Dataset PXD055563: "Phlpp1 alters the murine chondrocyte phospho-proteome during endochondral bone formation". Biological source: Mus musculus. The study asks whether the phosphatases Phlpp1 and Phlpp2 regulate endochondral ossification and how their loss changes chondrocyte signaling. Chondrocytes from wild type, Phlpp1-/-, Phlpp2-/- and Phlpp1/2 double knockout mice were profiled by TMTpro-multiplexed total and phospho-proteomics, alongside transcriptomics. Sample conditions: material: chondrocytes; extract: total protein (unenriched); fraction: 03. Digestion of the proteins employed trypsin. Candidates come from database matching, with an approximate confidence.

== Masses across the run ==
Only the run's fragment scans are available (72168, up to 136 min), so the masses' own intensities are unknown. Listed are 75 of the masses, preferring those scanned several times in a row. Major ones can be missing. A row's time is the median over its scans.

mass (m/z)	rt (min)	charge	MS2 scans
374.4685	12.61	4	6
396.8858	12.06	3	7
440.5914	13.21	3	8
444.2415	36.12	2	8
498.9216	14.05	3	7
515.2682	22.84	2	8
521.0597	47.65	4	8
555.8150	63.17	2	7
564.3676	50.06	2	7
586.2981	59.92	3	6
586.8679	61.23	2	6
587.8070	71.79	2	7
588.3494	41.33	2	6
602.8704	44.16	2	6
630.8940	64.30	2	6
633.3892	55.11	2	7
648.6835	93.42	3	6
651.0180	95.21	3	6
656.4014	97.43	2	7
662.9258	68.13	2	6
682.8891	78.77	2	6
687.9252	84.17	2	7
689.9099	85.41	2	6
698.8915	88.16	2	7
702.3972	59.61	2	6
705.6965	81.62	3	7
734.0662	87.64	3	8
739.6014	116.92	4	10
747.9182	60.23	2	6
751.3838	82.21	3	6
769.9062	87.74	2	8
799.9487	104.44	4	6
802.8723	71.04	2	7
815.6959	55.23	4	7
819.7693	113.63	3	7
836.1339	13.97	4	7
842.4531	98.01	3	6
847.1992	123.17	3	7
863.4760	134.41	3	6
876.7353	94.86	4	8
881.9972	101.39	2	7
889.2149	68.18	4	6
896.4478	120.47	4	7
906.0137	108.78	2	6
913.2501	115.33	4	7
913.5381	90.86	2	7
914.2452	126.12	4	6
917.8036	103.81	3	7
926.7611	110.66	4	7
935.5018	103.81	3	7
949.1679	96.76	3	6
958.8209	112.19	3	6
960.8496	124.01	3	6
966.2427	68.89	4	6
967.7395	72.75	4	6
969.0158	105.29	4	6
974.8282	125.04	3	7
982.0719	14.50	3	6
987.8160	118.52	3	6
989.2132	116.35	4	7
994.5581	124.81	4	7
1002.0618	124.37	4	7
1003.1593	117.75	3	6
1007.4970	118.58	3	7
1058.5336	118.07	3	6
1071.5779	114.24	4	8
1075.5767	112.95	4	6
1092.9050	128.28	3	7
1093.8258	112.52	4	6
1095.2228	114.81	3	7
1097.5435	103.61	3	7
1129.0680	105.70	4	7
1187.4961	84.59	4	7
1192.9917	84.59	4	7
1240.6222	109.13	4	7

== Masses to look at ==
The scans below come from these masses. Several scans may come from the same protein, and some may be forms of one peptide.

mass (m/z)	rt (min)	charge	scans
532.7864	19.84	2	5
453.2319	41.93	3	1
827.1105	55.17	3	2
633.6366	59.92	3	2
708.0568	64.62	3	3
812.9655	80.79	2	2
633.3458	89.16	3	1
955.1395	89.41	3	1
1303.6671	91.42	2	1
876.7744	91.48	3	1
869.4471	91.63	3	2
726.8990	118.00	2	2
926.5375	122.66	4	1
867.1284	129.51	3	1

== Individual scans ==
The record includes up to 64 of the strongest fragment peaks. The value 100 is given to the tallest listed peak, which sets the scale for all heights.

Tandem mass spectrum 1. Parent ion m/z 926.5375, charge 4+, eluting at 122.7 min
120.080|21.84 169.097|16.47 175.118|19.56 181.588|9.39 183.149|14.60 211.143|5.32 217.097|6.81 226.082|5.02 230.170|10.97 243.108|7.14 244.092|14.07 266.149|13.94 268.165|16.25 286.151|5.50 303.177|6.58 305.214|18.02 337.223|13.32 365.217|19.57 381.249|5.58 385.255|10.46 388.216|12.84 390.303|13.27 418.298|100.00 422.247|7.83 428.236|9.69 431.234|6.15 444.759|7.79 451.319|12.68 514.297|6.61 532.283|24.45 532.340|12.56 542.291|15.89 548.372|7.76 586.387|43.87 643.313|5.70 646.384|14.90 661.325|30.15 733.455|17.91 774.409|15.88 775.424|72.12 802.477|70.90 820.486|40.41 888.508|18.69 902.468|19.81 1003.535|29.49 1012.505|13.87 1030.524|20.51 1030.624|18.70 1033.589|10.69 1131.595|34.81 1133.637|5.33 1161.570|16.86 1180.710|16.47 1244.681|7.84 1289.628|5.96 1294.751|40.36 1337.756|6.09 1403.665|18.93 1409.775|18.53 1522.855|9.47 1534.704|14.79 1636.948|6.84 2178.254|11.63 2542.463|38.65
Marked peaks: {"imm F": 120.08, "int PA": 169.10, "y1": 175.12, "int PL-CO": 183.15, "int PL": 211.14, "int PPA": 266.15, "int PAV": 268.17, "intact tag": 305.21, "int PPAV": 365.22, "int PAVI": 381.25, "y3": 385.26, "a1": 390.30, "b1": 418.30, "y4": 514.30, "b3": 586.39, "b4": 733.46, "b5-H2O": 802.48, "b5": 820.49, "b7": 1030.62, "y7": 1180.71, "y8": 1294.75, "b10-H2O": 1337.76, "y9": 1409.78, "y10": 1522.86, "y16": 2178.25, "y20": 2542.46}
Putative peptide: [TMTpro]-LPAFSPLMPPAVISQTLLLDNPHK[TMTpro]EPIR
Conf.: 99%
Another precursor seems to contribute: [TMTpro]-INNEIDQLMNQMQQIETQQR/3 at m/z 926.80, with y2 303.18, y3 431.23, y4 532.28, b2 532.34, b3 646.38, y5 661.33, y6 774.41, b4 775.42, b5 888.51, y7 902.47, b6 1003.54, y8 1030.52, b7 1131.60, y9 1161.57, b8 1244.68, y10 1289.63, y11 1403.67, y12 1534.70

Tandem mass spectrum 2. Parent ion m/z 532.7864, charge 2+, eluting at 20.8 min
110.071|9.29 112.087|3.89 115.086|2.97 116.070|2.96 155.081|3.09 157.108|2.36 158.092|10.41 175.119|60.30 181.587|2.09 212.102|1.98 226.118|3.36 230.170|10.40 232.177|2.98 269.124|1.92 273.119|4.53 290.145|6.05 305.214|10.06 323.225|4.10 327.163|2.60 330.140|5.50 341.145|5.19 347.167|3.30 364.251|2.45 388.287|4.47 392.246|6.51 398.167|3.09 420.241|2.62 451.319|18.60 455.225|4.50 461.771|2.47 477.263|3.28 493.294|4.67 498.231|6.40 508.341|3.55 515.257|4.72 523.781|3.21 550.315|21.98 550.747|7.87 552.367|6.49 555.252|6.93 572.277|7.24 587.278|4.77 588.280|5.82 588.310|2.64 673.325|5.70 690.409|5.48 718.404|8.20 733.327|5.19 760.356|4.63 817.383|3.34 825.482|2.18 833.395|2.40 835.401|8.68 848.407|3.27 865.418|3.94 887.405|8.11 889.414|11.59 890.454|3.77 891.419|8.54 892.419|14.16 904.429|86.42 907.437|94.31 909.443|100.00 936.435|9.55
Marked peaks: {"imm R-NH3": 112.09, "y1-H2O": 157.11, "y1-NH3": 158.09, "y1": 175.12, "int GPA": 226.12, "y2-NH3": 273.12, "y2": 290.15, "intact tag": 305.21, "y3-NH3": 330.14, "int PAGD": 341.15, "y3": 347.17, "a1": 364.25, "b1": 392.25, "b2": 493.29, "y5-NH3": 498.23, "y5": 515.26, "p-H2O^2": 523.78, "b3": 550.32, "y6-NH3": 555.25, "y6": 572.28, "y7": 673.33, "a5": 690.41, "b5": 718.40, "b7": 890.45}
Putative peptide: [TMTpro]-STGPAGDR
Conf.: 99%

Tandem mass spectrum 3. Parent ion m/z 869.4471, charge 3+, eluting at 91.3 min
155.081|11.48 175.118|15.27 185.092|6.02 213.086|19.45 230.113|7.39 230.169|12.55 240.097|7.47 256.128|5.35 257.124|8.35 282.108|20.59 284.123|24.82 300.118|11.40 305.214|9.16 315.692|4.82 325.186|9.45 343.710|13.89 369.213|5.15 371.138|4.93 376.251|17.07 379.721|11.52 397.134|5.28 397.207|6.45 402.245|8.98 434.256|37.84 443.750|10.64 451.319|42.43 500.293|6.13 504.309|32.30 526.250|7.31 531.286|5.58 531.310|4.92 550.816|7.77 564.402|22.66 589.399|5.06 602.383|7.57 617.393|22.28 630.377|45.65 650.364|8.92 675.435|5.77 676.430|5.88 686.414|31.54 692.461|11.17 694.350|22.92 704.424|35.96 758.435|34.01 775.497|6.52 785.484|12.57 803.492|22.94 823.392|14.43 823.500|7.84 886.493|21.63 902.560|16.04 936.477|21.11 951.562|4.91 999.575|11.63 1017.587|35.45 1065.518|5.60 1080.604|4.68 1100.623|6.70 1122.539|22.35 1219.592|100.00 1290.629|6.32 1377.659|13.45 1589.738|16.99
Marked peaks: {"int PG": 155.08, "y1": 175.12, "int DP-CO": 185.09, "int DP": 213.09, "int SAP": 256.13, "int PDS-H2O": 282.11, "int PGE": 284.12, "int PDS": 300.12, "intact tag": 305.21, "b1": 376.25, "int PGEI": 397.21, "y3": 402.25, "b2": 504.31, "int PGEIE": 526.25, "y4": 531.29, "a3": 589.40, "b3": 617.39, "a4": 676.43, "b4-H2O": 686.41, "y5": 694.35, "b4": 704.42, "a5": 775.50, "b5-H2O": 785.48, "b5": 803.49, "y6": 823.39, "b6": 902.56, "y7": 936.48, "b7-H2O": 999.58, "b7": 1017.59, "y8": 1065.52, "y9": 1122.54, "y10": 1219.59, "y11": 1290.63, "y12": 1377.66, "y14": 1589.74}
Putative peptide: [TMTpro]-AQLSVVDPDSAPGEIEYEVQR
Conf.: 99%
Another precursor seems to contribute: [TMTpro]-EPVQQLTQAQVEQMQLK[TMTpro]/3 at m/z 869.49, with y1 451.32, b2 531.31, y2 564.40, b3 630.38, y3 692.46, b4 758.44, y4 823.50, b5 886.49, y5 951.56, y6 1080.60, b7 1100.62

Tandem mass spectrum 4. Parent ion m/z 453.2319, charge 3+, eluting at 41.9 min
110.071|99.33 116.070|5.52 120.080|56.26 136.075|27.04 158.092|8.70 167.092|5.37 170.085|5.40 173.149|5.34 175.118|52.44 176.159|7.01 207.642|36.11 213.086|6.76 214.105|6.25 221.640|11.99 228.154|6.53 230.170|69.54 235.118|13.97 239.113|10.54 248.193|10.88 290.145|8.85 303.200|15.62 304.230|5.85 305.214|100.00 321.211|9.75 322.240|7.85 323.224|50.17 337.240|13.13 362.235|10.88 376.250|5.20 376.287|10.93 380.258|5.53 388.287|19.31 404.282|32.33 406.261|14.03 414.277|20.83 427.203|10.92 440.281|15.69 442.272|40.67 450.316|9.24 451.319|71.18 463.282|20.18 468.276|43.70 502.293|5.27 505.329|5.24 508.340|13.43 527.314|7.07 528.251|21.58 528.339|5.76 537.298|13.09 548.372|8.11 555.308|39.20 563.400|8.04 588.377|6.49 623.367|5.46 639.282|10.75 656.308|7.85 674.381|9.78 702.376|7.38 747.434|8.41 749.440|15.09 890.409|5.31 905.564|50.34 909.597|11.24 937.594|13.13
Marked peaks: {"imm H": 110.07, "imm F": 120.08, "imm Y": 136.08, "y1-NH3": 158.09, "y1": 175.12, "y3^2": 214.11, "y2": 290.15, "intact tag": 305.21, "y3": 427.20, "a1": 440.28, "b1": 468.28, "a2": 527.31, "y4": 528.25, "b2-H2O": 537.30, "b2": 555.31, "y5-NH3": 639.28, "y5": 656.31, "a3": 674.38, "b3": 702.38, "y7": 890.41}
Putative peptide: [TMTpro]-YSFQTHDR
Conf.: 99%

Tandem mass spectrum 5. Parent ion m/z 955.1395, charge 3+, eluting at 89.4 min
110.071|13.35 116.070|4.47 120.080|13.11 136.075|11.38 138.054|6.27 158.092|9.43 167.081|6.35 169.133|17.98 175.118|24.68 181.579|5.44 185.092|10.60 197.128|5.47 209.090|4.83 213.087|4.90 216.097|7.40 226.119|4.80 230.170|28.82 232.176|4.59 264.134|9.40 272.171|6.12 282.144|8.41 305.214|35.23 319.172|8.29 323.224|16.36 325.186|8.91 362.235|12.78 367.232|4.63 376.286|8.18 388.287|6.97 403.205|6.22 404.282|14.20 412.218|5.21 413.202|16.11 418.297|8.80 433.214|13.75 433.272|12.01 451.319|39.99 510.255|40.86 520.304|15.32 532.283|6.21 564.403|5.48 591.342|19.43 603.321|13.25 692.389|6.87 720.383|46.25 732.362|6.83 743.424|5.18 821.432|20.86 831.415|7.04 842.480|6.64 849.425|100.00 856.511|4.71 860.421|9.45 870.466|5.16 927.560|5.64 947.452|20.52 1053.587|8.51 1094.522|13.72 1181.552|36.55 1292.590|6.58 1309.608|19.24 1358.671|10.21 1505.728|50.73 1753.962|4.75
Marked peaks: {"imm F": 120.08, "y1-NH3": 158.09, "int PS-H2O": 167.08, "int PV-CO": 169.13, "y1": 175.12, "int PS": 185.09, "int PV": 197.13, "int DP": 213.09, "int QS": 216.10, "int PPS-H2O": 264.13, "int PPS": 282.14, "intact tag": 305.21, "y3": 319.17, "int PVQ": 325.19, "b1": 362.24, "int PVQS": 412.22, "int PSLD": 413.20, "y4": 433.21, "b2": 433.27, "int PPSLD": 510.26, "b3": 520.30, "y5": 532.28, "b4": 591.34, "y6": 603.32, "a5": 692.39, "b5": 720.38, "y7": 732.36, "a6": 821.43, "b6-H2O": 831.42, "b6": 849.43, "y8": 860.42, "y9": 947.45, "y10": 1094.52, "y11": 1181.55, "y12-NH3": 1292.59, "y12": 1309.61, "b11": 1358.67, "y14": 1505.73}
Putative peptide: [TMTpro]-GASAEEPPSLDPVQSFSQEAVNSGR
Conf.: 99%

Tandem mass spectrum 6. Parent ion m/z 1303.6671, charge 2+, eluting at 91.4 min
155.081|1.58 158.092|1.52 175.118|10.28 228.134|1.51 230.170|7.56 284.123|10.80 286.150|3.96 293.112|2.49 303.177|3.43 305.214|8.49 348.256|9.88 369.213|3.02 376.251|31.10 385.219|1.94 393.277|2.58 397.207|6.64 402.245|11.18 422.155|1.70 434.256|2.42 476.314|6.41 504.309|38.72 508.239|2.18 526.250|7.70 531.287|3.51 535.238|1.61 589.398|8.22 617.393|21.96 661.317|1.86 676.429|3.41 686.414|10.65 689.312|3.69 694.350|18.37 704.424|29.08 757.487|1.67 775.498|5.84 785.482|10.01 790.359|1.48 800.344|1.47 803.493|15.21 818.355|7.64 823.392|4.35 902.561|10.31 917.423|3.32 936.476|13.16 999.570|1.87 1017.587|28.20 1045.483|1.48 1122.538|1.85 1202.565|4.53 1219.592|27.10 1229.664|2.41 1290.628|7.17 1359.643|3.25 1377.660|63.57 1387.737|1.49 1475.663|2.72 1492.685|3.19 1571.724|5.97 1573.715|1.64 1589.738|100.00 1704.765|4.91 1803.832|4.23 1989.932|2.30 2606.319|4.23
The same neutral mass as scan 3, at another charge and at about the same time. Recurring here: scan 3's y5, y6, y7, y9, y10, y11, y12 and y14.
Marked peaks: {"int PG": 155.08, "y1-NH3": 158.09, "y1": 175.12, "int VQ": 228.13, "int PGE": 284.12, "y2-NH3": 286.15, "int EY": 293.11, "y2": 303.18, "intact tag": 305.21, "a1": 348.26, "b1": 376.25, "y3-NH3": 385.22, "int PGEI": 397.21, "y3": 402.25, "int EYE": 422.16, "a2": 476.31, "b2": 504.31, "int PGEIE": 526.25, "y4": 531.29, "int EIEY": 535.24, "a3": 589.40, "b3": 617.39, "a4": 676.43, "b4-H2O": 686.41, "int PGEIEY": 689.31, "y5": 694.35, "b4": 704.42, "a5": 775.50, "b5-H2O": 785.48, "b5": 803.49, "y6": 823.39, "b6": 902.56, "y7": 936.48, "b7-H2O": 999.57, "b7": 1017.59, "y9": 1122.54, "y10-NH3": 1202.57, "y10": 1219.59, "b9": 1229.66, "y11": 1290.63, "y12-H2O": 1359.64, "y12": 1377.66, "b11": 1387.74, "y13-NH3": 1475.66, "y13": 1492.69, "y14-H2O": 1571.72, "y14": 1589.74, "y15": 1704.77, "y16": 1803.83, "y18": 1989.93, "p": 2606.32}
Putative peptide: [TMTpro]-AQLSVVDPDSAPGEIEYEVQR
Conf.: 99%

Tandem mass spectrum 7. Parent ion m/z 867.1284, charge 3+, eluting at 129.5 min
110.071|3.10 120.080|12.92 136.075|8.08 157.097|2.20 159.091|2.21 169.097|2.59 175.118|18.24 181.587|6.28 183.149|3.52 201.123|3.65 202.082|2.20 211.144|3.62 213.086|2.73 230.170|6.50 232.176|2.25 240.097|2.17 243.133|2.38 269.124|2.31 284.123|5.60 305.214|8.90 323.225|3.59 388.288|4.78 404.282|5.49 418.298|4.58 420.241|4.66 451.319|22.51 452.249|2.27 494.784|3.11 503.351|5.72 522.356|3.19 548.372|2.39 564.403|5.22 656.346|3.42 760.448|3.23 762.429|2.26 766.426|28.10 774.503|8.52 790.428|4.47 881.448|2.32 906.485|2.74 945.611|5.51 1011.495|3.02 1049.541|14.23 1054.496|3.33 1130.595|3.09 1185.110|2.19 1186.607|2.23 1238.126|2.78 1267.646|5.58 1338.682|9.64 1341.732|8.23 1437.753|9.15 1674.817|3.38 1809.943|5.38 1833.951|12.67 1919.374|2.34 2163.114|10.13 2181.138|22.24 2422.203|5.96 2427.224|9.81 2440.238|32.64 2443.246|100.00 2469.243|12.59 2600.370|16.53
Marked peaks: {"imm F": 120.08, "y1": 175.12, "int PAD": 284.12, "intact tag": 305.21, "b1": 420.24, "a4": 762.43, "y6": 766.43, "b4": 790.43, "y7": 881.45, "y9": 1049.54, "b8": 1267.65, "b9": 1338.68, "b10": 1437.75, "y16": 1809.94, "b14": 1833.95, "y19-NH3": 2163.11}
Putative peptide: [TMTpro]-DQLEVVQEAVLPADIMFSLR and a sodium ion in place of a proton (+21.982 Da), position not fixed by the fragments
Conf.: 40%

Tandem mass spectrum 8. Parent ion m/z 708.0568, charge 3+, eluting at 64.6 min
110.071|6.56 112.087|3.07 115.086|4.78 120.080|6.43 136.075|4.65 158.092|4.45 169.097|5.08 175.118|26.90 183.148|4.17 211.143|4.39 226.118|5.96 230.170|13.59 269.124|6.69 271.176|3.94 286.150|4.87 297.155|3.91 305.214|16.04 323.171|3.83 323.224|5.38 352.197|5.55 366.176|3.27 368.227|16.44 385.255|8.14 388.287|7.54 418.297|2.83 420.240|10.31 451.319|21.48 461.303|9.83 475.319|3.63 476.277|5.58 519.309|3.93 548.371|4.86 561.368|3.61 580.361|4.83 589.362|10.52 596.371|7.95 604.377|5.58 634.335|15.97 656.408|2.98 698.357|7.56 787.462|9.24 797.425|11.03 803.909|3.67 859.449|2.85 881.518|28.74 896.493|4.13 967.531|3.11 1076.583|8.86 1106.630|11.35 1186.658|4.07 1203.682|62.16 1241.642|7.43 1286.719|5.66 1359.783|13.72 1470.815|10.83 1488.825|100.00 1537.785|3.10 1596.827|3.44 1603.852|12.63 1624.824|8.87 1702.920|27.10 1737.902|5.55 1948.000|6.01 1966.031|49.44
Marked peaks: {"imm R-NH3": 112.09, "y1-NH3": 158.09, "y1": 175.12, "int IP-CO": 183.15, "int IP": 211.14, "int PQ": 226.12, "y2-NH3": 271.18, "int ER": 286.15, "int PQA": 297.16, "intact tag": 305.21, "int PPQ": 323.17, "y3-NH3": 368.23, "y3": 385.26, "b1": 420.24, "b2": 519.31, "b3": 634.34, "y6": 656.41, "b12-H2O^2": 803.91, "y8": 881.52, "y10": 1106.63, "y11-NH3": 1186.66, "y11": 1203.68, "b8": 1241.64, "y12": 1359.78, "y13-H2O": 1470.82, "y13": 1488.83, "b11": 1537.79, "a12": 1596.83, "y14": 1603.85, "b12": 1624.82, "y15": 1702.92, "b13": 1737.90}
Putative peptide: [TMTpro]-DVN[Deamidated]ERPPQPQASIPLR
Conf.: 99%

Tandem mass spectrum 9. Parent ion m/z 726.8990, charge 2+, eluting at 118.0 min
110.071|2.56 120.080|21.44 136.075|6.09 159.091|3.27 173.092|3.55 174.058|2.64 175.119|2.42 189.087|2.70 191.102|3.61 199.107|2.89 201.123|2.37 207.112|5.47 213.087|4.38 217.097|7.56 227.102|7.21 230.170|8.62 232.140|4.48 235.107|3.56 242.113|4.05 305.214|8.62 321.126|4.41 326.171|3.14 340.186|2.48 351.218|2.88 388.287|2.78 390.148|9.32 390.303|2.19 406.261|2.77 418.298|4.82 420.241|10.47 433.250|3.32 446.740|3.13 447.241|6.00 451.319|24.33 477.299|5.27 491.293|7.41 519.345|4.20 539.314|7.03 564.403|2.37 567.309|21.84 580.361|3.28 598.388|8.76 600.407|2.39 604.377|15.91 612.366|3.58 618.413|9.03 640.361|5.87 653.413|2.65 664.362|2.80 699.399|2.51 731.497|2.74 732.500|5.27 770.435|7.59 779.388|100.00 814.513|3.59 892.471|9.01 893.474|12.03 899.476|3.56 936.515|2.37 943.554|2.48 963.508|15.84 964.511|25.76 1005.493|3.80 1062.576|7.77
Marked peaks: {"imm F": 120.08, "y2-H2O": 173.09, "int ST": 189.09, "y2": 191.10, "int LS": 201.12, "int PD": 213.09, "intact tag": 305.21, "int PDL": 326.17, "b1": 420.24, "a2": 539.31, "b2": 567.31, "b3": 664.36, "b4": 779.39, "b5": 892.47, "b6": 963.51, "b7": 1062.58}
Putative peptide: [TMTpro]-DFPDLAVLSTA
Conf.: 99%

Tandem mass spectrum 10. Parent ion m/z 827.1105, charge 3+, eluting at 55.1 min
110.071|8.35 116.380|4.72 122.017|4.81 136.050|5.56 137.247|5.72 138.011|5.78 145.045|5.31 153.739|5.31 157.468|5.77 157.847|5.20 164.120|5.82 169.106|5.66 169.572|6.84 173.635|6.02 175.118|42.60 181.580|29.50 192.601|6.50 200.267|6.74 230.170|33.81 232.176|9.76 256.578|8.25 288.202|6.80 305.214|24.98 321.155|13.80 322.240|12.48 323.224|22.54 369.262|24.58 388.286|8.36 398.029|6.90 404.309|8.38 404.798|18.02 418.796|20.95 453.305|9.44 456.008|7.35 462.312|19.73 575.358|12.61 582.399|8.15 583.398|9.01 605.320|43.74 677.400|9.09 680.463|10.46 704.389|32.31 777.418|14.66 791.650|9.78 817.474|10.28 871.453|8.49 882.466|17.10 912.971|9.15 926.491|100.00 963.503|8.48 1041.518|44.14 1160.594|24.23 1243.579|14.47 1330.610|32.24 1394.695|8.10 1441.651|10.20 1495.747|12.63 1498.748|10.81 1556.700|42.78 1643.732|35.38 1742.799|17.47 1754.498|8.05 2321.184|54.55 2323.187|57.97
Marked peaks: {"y1": 175.12, "intact tag": 305.21, "y2-NH3": 321.16, "b1^2": 369.26, "b2^2": 418.80, "b3-H2O^2": 453.31, "b3^2": 462.31, "b5^2": 575.36, "b9^2": 777.42, "b11^2": 871.45, "b12-H2O^2": 912.97, "y8": 926.49, "b13-H2O^2": 963.50, "y9": 1041.52, "y11": 1243.58, "y12": 1330.61, "y13-H2O": 1441.65, "y14": 1556.70, "y15": 1643.73, "y16": 1742.80}
Putative peptide: [TMTpro]-K[TMTpro]VSPESSDDTSTTVVYR
Conf.: 99%

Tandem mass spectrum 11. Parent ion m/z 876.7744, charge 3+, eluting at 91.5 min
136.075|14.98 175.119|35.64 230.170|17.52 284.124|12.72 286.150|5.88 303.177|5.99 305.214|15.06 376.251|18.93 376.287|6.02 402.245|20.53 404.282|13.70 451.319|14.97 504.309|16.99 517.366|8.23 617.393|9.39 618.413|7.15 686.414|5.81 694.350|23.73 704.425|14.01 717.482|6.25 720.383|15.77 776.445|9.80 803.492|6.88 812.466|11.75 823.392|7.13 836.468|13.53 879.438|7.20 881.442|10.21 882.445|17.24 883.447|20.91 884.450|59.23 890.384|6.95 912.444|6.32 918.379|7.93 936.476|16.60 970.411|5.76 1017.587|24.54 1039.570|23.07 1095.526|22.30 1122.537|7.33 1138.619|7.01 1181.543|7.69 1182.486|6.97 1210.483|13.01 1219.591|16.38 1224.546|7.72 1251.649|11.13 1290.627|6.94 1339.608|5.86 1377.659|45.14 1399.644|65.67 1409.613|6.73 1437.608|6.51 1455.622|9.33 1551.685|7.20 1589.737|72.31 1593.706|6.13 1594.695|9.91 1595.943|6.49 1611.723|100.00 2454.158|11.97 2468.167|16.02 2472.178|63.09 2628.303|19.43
Against scan 6, the neutral mass is about 21.98 Da heavier. Recurring here: scan 6's y3, y5, y6, y7, y9, y10, y11 and y12. Shifted by that mass: scan 6's b9 to 1251.65, y14 to 1611.72.
Marked peaks: {"imm Y": 136.08, "y1": 175.12, "int PGE": 284.12, "y2-NH3": 286.15, "y2": 303.18, "intact tag": 305.21, "b1": 376.25, "y3": 402.25, "b2": 504.31, "b3": 617.39, "b4-H2O": 686.41, "y5": 694.35, "b4": 704.43, "b5": 803.49, "y6": 823.39, "y7": 936.48, "b7": 1017.59, "y9": 1122.54, "y10": 1219.59, "b9": 1251.65, "y11": 1290.63, "y12": 1377.66, "y14-H2O": 1593.71, "y14-NH3": 1594.70, "y14": 1611.72, "p": 2628.30}
Putative peptide: [TMTpro]-AQLSVVDPDSAPGEIEYEVQR with a sodium ion in place of a proton (+21.982 Da) (unlocalised)
Conf.: 90%

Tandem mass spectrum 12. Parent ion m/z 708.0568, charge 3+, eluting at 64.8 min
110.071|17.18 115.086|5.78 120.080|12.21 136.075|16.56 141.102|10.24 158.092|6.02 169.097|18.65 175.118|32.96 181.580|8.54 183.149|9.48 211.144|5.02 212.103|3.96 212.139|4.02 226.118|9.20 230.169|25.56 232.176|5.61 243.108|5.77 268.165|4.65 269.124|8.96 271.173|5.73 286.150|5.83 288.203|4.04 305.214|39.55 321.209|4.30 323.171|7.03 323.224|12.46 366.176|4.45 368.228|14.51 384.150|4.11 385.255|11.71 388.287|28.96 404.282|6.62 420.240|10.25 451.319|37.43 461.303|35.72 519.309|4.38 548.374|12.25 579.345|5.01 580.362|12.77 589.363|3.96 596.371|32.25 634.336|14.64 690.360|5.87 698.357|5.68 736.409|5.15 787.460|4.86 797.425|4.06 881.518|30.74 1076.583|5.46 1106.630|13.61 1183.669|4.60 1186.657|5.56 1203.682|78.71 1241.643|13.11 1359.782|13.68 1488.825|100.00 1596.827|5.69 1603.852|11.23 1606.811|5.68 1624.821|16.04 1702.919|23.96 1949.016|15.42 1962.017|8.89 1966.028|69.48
The same precursor as scan 8 and at about the same time. Shared peaks include that scan's y3, y8, y10, y11, y12, y13, y14 and y15.
Marked peaks: {"y1-NH3": 158.09, "y1": 175.12, "int IP-CO": 183.15, "int IP": 211.14, "int PQ": 226.12, "y2-NH3": 271.17, "int ER": 286.15, "y2": 288.20, "intact tag": 305.21, "int PPQ": 323.17, "y3-NH3": 368.23, "y3": 385.26, "b1": 420.24, "b2": 519.31, "b3": 634.34, "y13-NH3^2": 736.41, "y8": 881.52, "y10": 1106.63, "y11-NH3": 1186.66, "y11": 1203.68, "b8": 1241.64, "y12": 1359.78, "y13": 1488.83, "a12": 1596.83, "y14": 1603.85, "b12-H2O": 1606.81, "b12": 1624.82, "y15": 1702.92}
Putative peptide: [TMTpro]-DVN[Deamidated]ERPPQPQASIPLR
Conf.: 99%

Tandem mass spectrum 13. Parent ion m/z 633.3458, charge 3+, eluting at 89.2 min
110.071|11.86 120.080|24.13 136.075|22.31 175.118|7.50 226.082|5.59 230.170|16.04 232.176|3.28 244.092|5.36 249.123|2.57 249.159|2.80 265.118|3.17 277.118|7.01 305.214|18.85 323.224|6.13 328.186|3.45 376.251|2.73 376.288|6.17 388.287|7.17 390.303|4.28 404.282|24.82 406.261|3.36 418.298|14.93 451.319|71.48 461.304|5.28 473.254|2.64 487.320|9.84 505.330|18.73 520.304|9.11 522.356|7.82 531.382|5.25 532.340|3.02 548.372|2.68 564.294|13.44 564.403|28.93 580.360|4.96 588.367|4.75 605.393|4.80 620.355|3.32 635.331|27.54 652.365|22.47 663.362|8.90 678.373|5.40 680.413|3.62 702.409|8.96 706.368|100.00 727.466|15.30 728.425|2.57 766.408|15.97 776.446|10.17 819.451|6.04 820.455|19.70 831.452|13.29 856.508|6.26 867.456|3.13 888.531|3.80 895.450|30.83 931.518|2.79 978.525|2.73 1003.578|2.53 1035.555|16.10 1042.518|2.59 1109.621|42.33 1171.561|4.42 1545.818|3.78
Marked peaks: {"imm F": 120.08, "imm Y": 136.08, "intact tag": 305.21, "a1": 376.29, "b1": 404.28, "y1": 451.32, "b2-H2O": 487.32, "b2": 505.33, "y2": 564.40, "b3-CH4SO": 588.37, "b3": 652.37, "b4-CH4SO": 702.41, "y3": 727.47, "b4": 766.41, "b5-CH4SO": 831.45, "y4": 856.51, "a5": 867.46, "b5": 895.45, "b6-CH4SO": 978.53, "y5": 1003.58, "b6": 1042.52, "b7": 1171.56}
Putative peptide: [TMTpro]-VTM[Oxidation]NEFEYLK[TMTpro]
Conf.: 99%

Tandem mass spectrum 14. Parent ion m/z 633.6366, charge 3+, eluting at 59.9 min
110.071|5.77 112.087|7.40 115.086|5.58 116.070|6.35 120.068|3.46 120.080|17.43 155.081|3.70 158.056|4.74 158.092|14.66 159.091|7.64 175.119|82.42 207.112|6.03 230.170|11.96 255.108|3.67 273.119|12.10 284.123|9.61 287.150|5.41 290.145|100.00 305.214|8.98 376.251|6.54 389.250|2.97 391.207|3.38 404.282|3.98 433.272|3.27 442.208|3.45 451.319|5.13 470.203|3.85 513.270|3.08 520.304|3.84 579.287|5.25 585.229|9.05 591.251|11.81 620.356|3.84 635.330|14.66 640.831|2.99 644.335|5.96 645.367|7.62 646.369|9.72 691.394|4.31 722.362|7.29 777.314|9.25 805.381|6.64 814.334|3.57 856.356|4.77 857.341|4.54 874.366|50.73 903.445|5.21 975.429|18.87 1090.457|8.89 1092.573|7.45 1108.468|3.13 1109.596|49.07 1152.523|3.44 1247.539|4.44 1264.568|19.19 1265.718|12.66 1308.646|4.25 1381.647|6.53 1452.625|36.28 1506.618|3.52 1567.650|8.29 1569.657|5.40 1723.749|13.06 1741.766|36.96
Marked peaks: {"imm R-NH3": 112.09, "imm F": 120.08, "int PG": 155.08, "y1-NH3": 158.09, "imm W": 159.09, "y1": 175.12, "y2-NH3": 273.12, "int PGE": 284.12, "y2": 290.15, "intact tag": 305.21, "b1": 376.25, "int SFR": 391.21, "b2": 433.27, "int PGEW": 470.20, "b7^2": 513.27, "b3": 520.30, "int PGEWD": 585.23, "y4": 591.25, "b4": 635.33, "b5": 722.36, "y6": 777.31, "b12^2": 805.38, "y7-H2O": 856.36, "y7-NH3": 857.34, "y7": 874.37, "y10-NH3": 1247.54, "y10": 1264.57, "b10": 1308.65, "y13-NH3": 1506.62}
Putative peptide: [TMTpro]-AGSDSFRPGEWDDR
Conf.: 99%

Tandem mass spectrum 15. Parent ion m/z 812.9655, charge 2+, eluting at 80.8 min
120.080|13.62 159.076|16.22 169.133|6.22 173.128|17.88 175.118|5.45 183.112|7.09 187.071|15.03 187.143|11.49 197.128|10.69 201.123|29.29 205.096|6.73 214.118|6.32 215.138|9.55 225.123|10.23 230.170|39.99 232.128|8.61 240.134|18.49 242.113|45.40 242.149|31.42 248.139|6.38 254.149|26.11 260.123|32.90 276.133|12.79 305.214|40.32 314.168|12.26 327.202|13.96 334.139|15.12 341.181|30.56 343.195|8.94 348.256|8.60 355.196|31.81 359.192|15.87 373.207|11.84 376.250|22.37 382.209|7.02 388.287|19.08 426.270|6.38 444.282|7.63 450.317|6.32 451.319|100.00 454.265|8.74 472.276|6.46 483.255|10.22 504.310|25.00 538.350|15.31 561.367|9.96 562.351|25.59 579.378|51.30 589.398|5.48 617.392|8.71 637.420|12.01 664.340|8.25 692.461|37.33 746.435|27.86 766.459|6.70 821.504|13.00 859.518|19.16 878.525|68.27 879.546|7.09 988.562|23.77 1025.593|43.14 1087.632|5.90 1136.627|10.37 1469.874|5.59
Marked peaks: {"imm F": 120.08, "int TG": 159.08, "a2": 173.13, "b2-H2O": 183.11, "int GE": 187.07, "int TL-CO": 187.14, "int TL-H2O": 197.13, "b2": 201.12, "int FG": 205.10, "int TL": 215.14, "b3-H2O": 240.13, "int TGT-H2O": 242.11, "int LQ": 242.15, "int QF-CO": 248.14, "int TGT": 260.12, "int QF": 276.13, "intact tag": 305.21, "int FGE": 334.14, "b4-H2O": 341.18, "int TLQ": 343.20, "b4": 359.19, "int TGTL": 373.21, "a5": 444.28, "y1": 451.32, "b5-H2O": 454.27, "b5": 472.28, "y2-H2O": 561.37, "y2-NH3": 562.35, "y2": 579.38, "y3": 692.46, "y4": 821.50, "y5": 878.53, "y6": 1025.59, "y7-NH3": 1136.63}
Putative peptide: VTGTLQFGELQK[TMTpro]
Conf.: 99%

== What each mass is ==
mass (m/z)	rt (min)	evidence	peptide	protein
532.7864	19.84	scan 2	[TMTpro]-STGPAGDR	Cspg4
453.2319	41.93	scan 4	[TMTpro]-YSFQTHDR	Akt1
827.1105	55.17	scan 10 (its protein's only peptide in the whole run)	[TMTpro]-K[TMTpro]VSPESSDDTSTTVVYR	Gls (rests on one peptide)
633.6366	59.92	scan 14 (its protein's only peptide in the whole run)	[TMTpro]-AGSDSFRPGEWDDR	Tmbim1 (rests on one peptide)
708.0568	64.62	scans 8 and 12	[TMTpro]-DVN[Deamidated]ERPPQPQASIPLR	Cspg4
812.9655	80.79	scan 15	VTGTLQFGELQK[TMTpro]	Cspg4
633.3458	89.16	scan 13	[TMTpro]-VTM[Oxidation]NEFEYLK[TMTpro]	Akt1
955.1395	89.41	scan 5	[TMTpro]-GASAEEPPSLDPVQSFSQEAVNSGR	Cspg4
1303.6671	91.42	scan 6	[TMTpro]-AQLSVVDPDSAPGEIEYEVQR	Cspg4
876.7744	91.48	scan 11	[TMTpro]-AQLSVVDPDSAPGEIEYEVQR with a sodium ion in place of a proton (+21.982 Da) (unlocalised)	Cspg4
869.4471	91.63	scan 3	[TMTpro]-AQLSVVDPDSAPGEIEYEVQR	Cspg4
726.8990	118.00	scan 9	[TMTpro]-DFPDLAVLSTA	Gga2
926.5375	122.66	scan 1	[TMTpro]-LPAFSPLMPPAVISQTLLLDNPHK[TMTpro]EPIR	Gga2
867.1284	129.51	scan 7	[TMTpro]-DQLEVVQEAVLPADIMFSLR, carrying a sodium ion in place of a proton (+21.982 Da) at an undetermined site (only a guess)	Cspg4, if the peptide is right

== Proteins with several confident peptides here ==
- Scans 1 and 9: 2 peptides of ADP-ribosylation factor-binding protein GGA2 (Gga2, Q6P5E6). These scans cover residues 544-571 and 593-603 of its 603 residues.
- Scans 2, 3, 5, 6, 8, 11, 12 and 15: 5 peptides of Chondroitin sulfate proteoglycan 4 (Cspg4, Q8VHY0). These scans cover residues 704-715, 1298-1322, 1832-1847, 1859-1879 and 2139-2146 of its 2327 residues. Scan 7 may belong here too.
- Scans 4 and 13: 2 peptides of RAC-alpha serine/threonine-protein kinase (Akt1, P31750). These scans cover residues 145-154 and 215-222 of its 480 residues.